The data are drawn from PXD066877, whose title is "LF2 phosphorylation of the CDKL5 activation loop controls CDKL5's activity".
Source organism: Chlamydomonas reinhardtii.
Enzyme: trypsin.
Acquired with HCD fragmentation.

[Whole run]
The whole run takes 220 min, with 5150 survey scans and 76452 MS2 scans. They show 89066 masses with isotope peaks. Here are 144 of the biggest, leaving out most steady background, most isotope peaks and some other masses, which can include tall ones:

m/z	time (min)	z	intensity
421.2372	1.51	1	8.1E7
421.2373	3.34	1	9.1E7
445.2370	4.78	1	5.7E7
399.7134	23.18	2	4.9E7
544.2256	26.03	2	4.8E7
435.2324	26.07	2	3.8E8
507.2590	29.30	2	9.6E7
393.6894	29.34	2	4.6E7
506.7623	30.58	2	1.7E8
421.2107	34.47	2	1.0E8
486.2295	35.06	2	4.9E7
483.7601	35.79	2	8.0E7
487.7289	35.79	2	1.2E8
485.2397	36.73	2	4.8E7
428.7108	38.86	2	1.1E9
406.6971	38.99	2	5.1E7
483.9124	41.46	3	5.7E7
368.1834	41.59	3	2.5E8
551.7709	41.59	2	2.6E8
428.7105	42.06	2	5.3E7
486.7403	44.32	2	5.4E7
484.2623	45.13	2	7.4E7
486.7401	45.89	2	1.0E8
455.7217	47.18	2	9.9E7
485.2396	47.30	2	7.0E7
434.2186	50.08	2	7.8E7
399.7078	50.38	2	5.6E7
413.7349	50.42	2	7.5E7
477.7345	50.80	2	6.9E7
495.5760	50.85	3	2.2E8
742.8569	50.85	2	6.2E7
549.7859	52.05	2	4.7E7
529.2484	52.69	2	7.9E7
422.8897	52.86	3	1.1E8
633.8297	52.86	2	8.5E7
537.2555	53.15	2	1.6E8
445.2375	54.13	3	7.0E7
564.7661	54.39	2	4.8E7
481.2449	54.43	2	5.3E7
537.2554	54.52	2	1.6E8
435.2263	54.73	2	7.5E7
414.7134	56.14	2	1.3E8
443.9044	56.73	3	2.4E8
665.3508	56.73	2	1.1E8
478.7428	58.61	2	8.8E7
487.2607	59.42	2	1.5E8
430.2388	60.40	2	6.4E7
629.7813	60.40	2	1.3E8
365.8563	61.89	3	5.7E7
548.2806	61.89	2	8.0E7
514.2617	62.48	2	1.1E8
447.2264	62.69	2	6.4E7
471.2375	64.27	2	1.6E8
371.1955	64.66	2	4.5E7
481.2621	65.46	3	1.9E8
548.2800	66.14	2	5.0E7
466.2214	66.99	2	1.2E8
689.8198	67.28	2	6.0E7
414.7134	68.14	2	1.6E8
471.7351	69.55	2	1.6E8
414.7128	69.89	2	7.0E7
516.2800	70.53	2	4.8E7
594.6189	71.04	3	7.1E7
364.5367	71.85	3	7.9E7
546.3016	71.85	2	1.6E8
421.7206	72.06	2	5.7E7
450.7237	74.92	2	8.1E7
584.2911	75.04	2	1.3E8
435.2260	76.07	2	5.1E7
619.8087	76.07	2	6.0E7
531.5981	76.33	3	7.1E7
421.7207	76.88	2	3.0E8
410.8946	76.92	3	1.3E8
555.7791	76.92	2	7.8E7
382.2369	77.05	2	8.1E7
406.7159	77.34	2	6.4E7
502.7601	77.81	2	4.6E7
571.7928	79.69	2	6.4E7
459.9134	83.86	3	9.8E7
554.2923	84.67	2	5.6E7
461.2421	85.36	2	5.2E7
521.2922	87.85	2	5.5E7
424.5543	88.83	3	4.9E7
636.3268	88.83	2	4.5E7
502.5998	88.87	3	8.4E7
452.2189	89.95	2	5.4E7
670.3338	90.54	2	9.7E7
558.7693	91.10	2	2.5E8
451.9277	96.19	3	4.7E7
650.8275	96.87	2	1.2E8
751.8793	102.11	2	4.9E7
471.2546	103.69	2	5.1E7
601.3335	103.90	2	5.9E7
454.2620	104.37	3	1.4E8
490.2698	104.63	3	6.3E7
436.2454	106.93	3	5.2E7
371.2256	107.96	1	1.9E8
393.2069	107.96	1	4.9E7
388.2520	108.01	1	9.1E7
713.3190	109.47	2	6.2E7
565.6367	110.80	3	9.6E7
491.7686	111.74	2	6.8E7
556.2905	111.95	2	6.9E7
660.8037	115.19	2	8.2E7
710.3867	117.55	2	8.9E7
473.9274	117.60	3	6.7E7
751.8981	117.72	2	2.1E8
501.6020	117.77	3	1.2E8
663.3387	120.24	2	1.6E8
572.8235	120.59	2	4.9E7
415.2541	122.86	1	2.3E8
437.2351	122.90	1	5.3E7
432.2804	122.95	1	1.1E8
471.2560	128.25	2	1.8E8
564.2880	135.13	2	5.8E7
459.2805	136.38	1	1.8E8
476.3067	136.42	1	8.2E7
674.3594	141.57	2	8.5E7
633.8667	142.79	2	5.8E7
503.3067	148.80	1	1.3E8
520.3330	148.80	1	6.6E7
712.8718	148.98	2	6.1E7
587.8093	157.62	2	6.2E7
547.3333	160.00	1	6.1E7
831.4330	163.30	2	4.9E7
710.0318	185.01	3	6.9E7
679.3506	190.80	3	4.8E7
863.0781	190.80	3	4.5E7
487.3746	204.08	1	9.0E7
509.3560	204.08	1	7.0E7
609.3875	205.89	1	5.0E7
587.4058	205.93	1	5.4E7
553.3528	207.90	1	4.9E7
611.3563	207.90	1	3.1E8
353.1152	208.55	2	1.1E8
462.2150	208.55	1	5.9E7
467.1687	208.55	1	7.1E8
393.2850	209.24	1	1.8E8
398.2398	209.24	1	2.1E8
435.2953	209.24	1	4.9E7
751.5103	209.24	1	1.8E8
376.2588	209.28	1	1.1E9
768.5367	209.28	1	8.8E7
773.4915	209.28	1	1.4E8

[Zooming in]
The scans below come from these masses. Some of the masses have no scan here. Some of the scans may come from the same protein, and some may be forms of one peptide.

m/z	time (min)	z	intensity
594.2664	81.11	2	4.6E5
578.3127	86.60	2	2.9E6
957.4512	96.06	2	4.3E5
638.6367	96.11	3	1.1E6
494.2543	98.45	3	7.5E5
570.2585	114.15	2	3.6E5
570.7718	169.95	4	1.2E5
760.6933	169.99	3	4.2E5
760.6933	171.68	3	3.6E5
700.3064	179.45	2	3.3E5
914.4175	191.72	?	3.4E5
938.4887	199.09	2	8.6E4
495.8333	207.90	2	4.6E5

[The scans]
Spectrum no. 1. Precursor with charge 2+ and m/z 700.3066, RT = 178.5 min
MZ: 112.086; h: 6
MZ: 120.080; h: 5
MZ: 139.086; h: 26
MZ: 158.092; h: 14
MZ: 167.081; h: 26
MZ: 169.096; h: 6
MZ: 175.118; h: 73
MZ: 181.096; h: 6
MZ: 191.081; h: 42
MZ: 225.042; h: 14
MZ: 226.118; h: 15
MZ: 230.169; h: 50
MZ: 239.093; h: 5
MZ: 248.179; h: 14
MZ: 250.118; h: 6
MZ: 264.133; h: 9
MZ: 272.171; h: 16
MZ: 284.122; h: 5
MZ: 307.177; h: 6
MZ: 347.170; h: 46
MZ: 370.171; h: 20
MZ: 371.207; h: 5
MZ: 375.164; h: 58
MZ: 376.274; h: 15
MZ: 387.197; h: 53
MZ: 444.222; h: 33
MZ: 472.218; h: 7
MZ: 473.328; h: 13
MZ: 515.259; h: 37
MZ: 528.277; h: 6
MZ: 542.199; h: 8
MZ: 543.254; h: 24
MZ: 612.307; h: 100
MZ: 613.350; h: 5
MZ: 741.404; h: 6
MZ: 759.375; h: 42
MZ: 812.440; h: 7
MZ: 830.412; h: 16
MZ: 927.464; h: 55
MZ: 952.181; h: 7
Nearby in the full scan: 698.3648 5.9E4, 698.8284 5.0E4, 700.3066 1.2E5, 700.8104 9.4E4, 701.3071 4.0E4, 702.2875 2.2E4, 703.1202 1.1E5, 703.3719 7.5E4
Call: [TMT6plex]-S[Phospho]EDFPQPDR (confidence 75%)
Fragment annotation: 612.307 is y5+, 175.118 is y1+, 387.197 is y3+, 230.169 is intact tag, 759.375 is y6+, 515.259 is y4+, 543.254 is b3-H3PO4+, 370.171 is y3-NH3+, 226.118 is internal PQ, 158.092 is y1-NH3+, 112.086 is immonium R-NH3, 120.080 is immonium F

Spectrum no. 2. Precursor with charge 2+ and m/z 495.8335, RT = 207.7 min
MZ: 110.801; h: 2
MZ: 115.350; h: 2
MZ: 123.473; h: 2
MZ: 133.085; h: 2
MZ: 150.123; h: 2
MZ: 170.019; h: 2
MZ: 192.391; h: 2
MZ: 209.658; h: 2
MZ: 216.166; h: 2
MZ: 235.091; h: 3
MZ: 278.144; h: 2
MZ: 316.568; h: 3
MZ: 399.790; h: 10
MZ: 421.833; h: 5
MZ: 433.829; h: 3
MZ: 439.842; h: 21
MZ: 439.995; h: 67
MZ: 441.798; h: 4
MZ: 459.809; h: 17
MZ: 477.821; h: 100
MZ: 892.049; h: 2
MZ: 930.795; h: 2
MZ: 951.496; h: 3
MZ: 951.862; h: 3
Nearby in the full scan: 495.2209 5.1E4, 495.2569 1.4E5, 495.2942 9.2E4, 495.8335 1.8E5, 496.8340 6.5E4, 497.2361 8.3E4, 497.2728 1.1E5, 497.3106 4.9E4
Call: no reliable match

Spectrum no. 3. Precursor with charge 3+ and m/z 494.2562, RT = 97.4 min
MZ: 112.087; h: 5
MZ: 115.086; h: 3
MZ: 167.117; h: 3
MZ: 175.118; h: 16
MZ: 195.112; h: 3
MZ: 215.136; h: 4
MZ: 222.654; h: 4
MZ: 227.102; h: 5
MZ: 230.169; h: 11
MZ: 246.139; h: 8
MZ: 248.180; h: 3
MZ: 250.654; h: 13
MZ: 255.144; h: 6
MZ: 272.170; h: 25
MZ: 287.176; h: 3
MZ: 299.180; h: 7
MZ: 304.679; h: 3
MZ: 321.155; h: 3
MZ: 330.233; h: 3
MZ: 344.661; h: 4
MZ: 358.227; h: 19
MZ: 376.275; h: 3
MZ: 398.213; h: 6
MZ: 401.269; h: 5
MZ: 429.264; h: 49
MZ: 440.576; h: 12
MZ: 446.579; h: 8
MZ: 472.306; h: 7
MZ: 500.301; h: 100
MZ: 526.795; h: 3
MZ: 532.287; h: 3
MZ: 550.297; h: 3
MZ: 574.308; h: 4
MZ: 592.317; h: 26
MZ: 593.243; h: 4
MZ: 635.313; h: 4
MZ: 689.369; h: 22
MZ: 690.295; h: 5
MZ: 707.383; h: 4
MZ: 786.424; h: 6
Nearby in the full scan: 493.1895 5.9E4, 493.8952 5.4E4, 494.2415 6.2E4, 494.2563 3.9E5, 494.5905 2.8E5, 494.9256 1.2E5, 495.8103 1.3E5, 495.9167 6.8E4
Call: [TMT6plex]-QAAPPPPPGS[Phospho]PR (confidence 99%)
Fragment annotation: 500.301 is b3+, 429.264 is b2+, 592.317 is y6-H3PO4+, 272.170 is y2+, 689.369 is y7-H3PO4+, 358.227 is b1+, 175.118 is y1+, 230.169 is intact tag, 472.306 is a3+, 255.144 is y2-NH3+, 398.213 is y4-H3PO4+, 786.424 is y8-H3PO4+, 690.295 is y6+, 112.087 is immonium R-NH3, 401.269 is a2+, 593.243 is y5+, 167.117 is internal PP-CO, 330.233 is a1+, 195.112 is internal PP

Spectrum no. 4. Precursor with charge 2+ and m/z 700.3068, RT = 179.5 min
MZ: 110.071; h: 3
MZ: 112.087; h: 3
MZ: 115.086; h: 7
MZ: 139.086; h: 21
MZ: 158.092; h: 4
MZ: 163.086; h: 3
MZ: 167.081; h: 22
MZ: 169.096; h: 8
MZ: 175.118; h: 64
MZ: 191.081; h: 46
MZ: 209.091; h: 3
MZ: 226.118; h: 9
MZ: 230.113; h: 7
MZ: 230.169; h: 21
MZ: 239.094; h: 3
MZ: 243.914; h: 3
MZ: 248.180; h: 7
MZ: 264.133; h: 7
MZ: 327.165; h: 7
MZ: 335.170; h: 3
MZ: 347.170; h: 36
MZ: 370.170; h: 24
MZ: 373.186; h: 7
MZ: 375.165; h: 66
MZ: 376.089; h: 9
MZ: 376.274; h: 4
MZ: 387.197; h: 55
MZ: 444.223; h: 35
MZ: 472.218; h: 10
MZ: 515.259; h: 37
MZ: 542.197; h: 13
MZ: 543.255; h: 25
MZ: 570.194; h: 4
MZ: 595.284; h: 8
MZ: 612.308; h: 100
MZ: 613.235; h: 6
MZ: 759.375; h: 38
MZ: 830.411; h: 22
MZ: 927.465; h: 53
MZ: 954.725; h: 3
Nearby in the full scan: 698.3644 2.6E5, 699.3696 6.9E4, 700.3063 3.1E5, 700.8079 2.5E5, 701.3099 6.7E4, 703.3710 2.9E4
Call: [TMT6plex]-S[Phospho]EDFPQPDR (confidence 70%)
Fragment annotation: 612.308 is y5+, 175.118 is y1+, 387.197 is y3+, 759.375 is y6+, 515.259 is y4+, 543.255 is b3-H3PO4+, 370.170 is y3-NH3+, 230.169 is intact tag, 226.118 is internal PQ, 595.284 is y5-NH3+, 373.186 is internal FPQ, 613.235 is a3+, 158.092 is y1-NH3+, 112.087 is immonium R-NH3

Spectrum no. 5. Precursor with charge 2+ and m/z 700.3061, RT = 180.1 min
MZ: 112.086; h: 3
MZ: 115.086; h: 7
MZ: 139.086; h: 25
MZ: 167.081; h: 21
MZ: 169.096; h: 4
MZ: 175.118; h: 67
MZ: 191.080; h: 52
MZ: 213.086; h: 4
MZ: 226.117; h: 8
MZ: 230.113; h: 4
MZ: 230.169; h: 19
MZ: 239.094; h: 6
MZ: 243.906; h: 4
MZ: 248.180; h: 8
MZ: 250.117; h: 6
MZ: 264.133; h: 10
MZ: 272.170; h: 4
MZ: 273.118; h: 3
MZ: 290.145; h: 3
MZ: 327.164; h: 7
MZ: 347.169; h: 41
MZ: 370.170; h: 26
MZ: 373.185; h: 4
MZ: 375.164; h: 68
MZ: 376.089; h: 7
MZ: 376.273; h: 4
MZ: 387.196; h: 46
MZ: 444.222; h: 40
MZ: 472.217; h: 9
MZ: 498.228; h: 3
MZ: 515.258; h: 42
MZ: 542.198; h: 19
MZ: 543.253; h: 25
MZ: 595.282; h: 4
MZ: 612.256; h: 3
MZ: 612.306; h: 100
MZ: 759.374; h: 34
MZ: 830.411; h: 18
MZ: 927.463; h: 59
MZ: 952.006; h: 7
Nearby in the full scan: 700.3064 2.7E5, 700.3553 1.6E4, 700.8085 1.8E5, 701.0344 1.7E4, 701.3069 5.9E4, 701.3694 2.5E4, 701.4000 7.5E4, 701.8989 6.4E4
Call: [TMT6plex]-S[Phospho]EDFPQPDR (confidence 80%)
Fragment annotation: 612.306 is y5+, 175.118 is y1+, 387.196 is y3+, 515.258 is y4+, 759.374 is y6+, 370.170 is y3-NH3+, 543.253 is b3-H3PO4+, 230.169 is intact tag, 226.117 is internal PQ, 595.282 is y5-NH3+, 373.185 is internal FPQ, 213.086 is internal PD, 498.228 is y4-NH3+, 290.145 is y2+, 273.118 is y2-NH3+, 112.086 is immonium R-NH3

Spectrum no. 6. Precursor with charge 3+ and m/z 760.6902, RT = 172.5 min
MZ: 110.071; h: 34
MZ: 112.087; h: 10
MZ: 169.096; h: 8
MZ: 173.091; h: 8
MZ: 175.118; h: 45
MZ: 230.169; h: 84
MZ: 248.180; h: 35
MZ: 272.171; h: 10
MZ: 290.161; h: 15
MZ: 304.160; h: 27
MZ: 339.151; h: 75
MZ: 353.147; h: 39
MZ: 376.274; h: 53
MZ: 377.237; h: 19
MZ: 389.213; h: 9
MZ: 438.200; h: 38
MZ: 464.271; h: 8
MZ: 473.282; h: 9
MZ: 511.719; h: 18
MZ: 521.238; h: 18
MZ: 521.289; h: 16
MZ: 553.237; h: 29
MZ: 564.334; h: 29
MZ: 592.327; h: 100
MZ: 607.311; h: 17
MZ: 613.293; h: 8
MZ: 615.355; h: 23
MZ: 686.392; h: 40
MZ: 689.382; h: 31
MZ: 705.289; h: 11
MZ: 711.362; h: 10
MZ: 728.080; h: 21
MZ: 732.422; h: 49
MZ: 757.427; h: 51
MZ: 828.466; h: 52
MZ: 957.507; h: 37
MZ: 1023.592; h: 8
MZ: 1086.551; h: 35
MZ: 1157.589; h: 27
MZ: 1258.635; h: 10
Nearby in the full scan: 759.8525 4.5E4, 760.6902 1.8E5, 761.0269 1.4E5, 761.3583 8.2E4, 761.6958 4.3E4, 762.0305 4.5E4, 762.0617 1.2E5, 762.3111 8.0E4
Call: [TMT6plex]-S[Phospho]GGGHLGM[Oxidation]TAEEAAAAAAVQR (confidence 99%)
Fragment annotation: 230.169 is intact tag, 828.466 is y9+, 757.427 is y8+, 175.118 is y1+, 686.392 is y7+, 353.147 is b5++, 438.200 is b7++, 957.507 is y10+, 1086.551 is y11+, 110.071 is immonium H, 553.237 is b9-H2O++, 304.160 is b5-H3PO4++, 1157.589 is y12+, 615.355 is y6+, 511.719 is b8++, 607.311 is b5-H3PO4+, 705.289 is b5+, 1258.635 is y13+, 112.087 is immonium R-NH3, 389.213 is b7-H3PO4++, 473.282 is y4+, 613.293 is b11-H3PO4++, 173.091 is internal TA

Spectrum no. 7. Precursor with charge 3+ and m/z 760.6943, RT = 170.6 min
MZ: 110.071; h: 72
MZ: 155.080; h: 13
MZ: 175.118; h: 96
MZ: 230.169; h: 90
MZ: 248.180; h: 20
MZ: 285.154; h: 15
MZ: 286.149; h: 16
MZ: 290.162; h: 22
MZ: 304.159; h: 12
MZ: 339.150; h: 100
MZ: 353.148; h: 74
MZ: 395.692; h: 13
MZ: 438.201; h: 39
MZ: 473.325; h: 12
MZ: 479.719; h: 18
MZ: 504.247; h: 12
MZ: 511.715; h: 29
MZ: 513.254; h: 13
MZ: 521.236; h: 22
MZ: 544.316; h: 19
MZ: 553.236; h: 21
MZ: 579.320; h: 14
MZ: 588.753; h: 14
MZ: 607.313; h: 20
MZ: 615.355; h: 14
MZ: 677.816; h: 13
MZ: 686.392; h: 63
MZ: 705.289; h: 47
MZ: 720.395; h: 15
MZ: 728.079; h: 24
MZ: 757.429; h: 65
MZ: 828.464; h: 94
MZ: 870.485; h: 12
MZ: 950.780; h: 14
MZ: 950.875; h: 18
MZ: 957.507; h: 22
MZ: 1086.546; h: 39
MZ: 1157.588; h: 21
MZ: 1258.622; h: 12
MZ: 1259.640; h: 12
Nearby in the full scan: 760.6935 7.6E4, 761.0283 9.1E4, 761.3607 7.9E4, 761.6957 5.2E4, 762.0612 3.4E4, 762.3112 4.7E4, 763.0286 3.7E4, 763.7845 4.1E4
The same precursor as scan 6, but 2 min earlier. The peaks in common include that scan's y1+, y6+, y7+, y8+, y9+, y10+, y11+ and y12+.
Call: [TMT6plex]-S[Phospho]GGGHLGM[Oxidation]TAEEAAAAAAVQR (confidence 99%)
Fragment annotation: 175.118 is y1+, 828.464 is y9+, 230.169 is intact tag, 353.148 is b5++, 110.071 is immonium H, 757.429 is y8+, 686.392 is y7+, 705.289 is b5+, 438.201 is b7++, 1086.546 is y11+, 511.715 is b8++, 957.507 is y10+, 553.236 is b9-H2O++, 1157.588 is y12+, 607.313 is b5-H3PO4+, 544.316 is y5+, 286.149 is y2-NH3+, 285.154 is internal AAAA, 720.395 is b6-H3PO4+, 615.355 is y6+, 588.753 is b10-H2O++, 677.816 is b12-H3PO4++, 513.254 is b9-H3PO4++, 304.159 is b5-H3PO4++

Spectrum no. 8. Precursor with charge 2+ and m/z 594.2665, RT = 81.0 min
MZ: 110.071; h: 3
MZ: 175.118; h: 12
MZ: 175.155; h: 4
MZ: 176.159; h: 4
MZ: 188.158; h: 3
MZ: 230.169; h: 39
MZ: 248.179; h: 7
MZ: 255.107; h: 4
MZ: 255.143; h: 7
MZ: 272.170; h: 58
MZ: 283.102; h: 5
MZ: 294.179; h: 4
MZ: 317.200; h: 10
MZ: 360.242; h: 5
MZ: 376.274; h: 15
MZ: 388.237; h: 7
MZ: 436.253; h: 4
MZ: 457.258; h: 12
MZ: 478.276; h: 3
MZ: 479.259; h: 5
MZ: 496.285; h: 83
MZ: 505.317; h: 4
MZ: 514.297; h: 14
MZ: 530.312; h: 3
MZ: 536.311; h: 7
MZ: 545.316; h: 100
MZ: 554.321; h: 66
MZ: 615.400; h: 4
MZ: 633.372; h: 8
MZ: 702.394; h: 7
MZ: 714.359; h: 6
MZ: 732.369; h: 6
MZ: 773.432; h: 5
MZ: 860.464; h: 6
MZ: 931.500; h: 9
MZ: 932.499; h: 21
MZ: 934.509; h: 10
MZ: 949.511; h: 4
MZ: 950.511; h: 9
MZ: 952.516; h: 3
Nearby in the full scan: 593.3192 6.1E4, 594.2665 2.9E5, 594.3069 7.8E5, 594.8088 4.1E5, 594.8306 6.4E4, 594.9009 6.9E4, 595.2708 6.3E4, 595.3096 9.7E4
Call: unidentified

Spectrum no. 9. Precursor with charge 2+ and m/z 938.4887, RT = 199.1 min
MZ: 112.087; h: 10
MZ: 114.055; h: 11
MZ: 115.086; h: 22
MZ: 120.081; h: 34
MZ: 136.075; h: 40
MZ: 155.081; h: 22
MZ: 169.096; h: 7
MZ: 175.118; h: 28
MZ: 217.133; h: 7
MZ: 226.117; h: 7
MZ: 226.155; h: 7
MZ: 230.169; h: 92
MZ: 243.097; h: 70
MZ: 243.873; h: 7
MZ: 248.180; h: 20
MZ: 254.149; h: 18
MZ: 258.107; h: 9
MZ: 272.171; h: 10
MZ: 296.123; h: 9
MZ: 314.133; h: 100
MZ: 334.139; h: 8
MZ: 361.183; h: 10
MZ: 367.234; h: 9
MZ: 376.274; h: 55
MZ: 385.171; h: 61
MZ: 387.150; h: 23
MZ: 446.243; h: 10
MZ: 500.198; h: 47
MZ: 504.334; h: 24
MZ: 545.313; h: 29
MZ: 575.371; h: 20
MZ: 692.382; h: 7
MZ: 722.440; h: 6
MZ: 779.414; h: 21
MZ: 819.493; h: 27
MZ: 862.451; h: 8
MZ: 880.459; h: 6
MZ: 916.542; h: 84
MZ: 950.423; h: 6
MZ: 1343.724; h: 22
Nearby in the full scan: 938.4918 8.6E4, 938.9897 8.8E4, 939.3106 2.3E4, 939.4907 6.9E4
Call: [Acetyl]-AEAADFALEPPFAQK[TMT6plex] (confidence 99%)
Fragment annotation: 314.133 is b3+, 230.169 is intact tag, 916.542 is y6+, 243.097 is b2+, 385.171 is b4+, 376.274 is y1+, 500.198 is b5+, 120.081 is immonium F, 819.493 is y5+, 504.334 is y2+, 387.150 is internal EAAD, 575.371 is y3+, 114.055 is b1+, 258.107 is internal AAD, 296.123 is b3-H2O+, 334.139 is internal ADF, 722.440 is y4+

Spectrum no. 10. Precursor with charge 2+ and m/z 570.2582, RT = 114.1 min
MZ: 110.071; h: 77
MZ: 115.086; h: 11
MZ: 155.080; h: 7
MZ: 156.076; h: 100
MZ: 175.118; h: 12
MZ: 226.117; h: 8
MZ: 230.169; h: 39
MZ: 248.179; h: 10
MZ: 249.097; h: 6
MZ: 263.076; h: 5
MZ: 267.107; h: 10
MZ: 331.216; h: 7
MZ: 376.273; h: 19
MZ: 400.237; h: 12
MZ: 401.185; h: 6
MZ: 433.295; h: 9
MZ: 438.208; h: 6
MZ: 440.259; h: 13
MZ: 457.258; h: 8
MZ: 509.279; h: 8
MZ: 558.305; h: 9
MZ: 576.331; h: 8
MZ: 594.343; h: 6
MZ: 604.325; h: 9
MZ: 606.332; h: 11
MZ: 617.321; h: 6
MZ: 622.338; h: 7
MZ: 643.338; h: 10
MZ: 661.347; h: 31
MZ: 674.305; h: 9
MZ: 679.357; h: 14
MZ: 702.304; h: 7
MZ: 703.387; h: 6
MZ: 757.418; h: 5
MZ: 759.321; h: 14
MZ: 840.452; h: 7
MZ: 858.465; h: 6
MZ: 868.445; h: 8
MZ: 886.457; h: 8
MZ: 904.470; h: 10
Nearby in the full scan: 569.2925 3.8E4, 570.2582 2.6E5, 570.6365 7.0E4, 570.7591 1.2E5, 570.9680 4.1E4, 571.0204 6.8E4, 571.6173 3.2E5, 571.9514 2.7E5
Call: [TMT6plex]-TS[Phospho]GFGPQH (confidence 95%)
Fragment annotation: 156.076 is y1+, 110.071 is immonium H, 230.169 is intact tag, 661.347 is b5-H3PO4+, 759.321 is b5+, 400.237 is b2-H3PO4+, 267.107 is y2-NH3+, 604.325 is b4-H3PO4+, 674.305 is a4+, 457.258 is b3-H3PO4+, 886.457 is b7-H3PO4+, 226.117 is internal PQ, 702.304 is b4+, 155.080 is internal GP, 331.216 is b1+, 438.208 is y4+

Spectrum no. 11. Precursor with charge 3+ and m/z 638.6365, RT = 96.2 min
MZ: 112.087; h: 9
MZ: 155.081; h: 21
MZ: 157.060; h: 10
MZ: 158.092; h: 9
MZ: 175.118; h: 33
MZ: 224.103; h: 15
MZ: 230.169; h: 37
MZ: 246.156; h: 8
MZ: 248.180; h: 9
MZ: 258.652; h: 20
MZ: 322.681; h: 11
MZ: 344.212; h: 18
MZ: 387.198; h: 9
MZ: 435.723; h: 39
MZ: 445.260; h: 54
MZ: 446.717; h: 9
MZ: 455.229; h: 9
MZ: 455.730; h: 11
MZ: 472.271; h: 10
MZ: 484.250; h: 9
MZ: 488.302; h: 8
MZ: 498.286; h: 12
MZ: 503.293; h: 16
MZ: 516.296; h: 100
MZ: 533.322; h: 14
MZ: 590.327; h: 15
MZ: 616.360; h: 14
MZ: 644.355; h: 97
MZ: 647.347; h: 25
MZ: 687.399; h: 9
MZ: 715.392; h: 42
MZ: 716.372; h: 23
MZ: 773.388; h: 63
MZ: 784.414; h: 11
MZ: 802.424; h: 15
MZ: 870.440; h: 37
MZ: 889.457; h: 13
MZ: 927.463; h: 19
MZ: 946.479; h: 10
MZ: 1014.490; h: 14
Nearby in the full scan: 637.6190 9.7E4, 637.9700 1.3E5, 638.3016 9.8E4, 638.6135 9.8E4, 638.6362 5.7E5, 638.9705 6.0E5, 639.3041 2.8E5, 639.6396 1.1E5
Call: [TMT6plex]-NTAQASSGPGS[Phospho]GSGSLAR (confidence 99%)
Fragment annotation: 516.296 is b3+, 644.355 is b4+, 773.388 is y9-H3PO4+, 445.260 is b2+, 715.392 is b5+, 435.723 is y10-H3PO4++, 870.440 is y10-H3PO4+, 230.169 is intact tag, 175.118 is y1+, 647.347 is y7+, 716.372 is y8-H3PO4+, 155.081 is internal GP, 927.463 is y11-H3PO4+, 344.212 is b1+, 503.293 is y5+, 590.327 is y6+, 802.424 is b6+, 1014.490 is y12-H3PO4+, 616.360 is a4+, 889.457 is b7+, 498.286 is b3-H2O+, 784.414 is b6-H2O+, 946.479 is b8+, 158.092 is y1-NH3+, 387.198 is y9-H3PO4++, 112.087 is immonium R-NH3, 687.399 is a5+, 246.156 is y2+, 488.302 is a3+

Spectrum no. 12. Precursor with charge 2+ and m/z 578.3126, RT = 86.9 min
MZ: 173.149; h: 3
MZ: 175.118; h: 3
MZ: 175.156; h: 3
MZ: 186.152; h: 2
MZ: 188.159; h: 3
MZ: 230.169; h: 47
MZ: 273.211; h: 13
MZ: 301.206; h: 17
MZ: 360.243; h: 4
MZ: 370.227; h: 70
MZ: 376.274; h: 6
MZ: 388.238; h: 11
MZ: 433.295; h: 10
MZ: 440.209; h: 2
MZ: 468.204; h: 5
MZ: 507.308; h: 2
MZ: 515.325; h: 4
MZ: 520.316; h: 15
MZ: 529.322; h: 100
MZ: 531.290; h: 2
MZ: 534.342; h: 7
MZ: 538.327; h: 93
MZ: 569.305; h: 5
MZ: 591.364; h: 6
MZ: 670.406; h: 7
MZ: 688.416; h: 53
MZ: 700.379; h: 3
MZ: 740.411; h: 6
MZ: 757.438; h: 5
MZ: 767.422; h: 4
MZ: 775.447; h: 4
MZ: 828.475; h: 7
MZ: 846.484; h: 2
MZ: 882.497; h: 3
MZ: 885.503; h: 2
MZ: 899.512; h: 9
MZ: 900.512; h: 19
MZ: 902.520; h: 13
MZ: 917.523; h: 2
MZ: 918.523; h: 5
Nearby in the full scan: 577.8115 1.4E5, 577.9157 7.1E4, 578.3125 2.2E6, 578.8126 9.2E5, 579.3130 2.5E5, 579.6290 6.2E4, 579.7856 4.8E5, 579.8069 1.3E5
Call: [TMT6plex]-AS[Phospho]PGTGK[TMT6plex] (confidence 99%)
Fragment annotation: 529.322 is prec-H3PO4++, 370.227 is b2-H3PO4+, 688.416 is y5+, 230.169 is intact tag, 301.206 is b1+, 273.211 is a1+, 433.295 is y2+, 670.406 is y5-H2O+, 534.342 is y3+, 591.364 is y4+, 376.274 is y1+, 757.438 is y6-H3PO4+, 569.305 is prec-H2O++, 468.204 is b2+, 440.209 is a2+

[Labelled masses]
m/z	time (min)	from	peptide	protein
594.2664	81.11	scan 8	not assigned	-
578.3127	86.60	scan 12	[TMT6plex]-AS[Phospho]PGTGK[TMT6plex]	Uncharacterized protein (A8IR09)
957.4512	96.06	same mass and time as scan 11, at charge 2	[TMT6plex]-NTAQASSGPGS[Phospho]GSGSLAR	Uncharacterized protein (A8IR09)
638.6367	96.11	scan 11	[TMT6plex]-NTAQASSGPGS[Phospho]GSGSLAR	Uncharacterized protein (A8IR09)
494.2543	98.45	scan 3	[TMT6plex]-QAAPPPPPGS[Phospho]PR	Uncharacterized protein (A0A2K3DWV8)
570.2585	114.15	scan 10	[TMT6plex]-TS[Phospho]GFGPQH	Uncharacterized protein (A8IR09)
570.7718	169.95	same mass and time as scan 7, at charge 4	[TMT6plex]-S[Phospho]GGGHLGM[Oxidation]TAEEAAAAAAVQR	Uncharacterized protein (A0A2K3DWV8)
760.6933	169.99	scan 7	[TMT6plex]-S[Phospho]GGGHLGM[Oxidation]TAEEAAAAAAVQR	Uncharacterized protein (A0A2K3DWV8)
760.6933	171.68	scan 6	[TMT6plex]-S[Phospho]GGGHLGM[Oxidation]TAEEAAAAAAVQR	Uncharacterized protein (A0A2K3DWV8)
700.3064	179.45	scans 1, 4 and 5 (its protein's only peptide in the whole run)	[TMT6plex]-S[Phospho]EDFPQPDR (uncertain)	DUF6816 domain-containing protein (A0A2K3E3P8), if the peptide is right (rests on one peptide)
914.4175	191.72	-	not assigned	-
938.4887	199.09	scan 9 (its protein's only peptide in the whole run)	[Acetyl]-AEAADFALEPPFAQK[TMT6plex]	TCTEX2B (rests on one peptide)
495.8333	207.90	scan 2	not assigned	-

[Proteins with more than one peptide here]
- Scans 3, 6 and 7: 2 peptides of Uncharacterized protein (CHLRE_03g168000v5, A0A2K3DWV8). These scans cover residues 378-389 and 853-873 of its 956 residues.
- Scans 10, 11 and 12: 3 peptides of Uncharacterized protein (CHLRE_17g739201v5, A8IR09). These scans cover residues 109-133 and 365-372 of its 372 residues.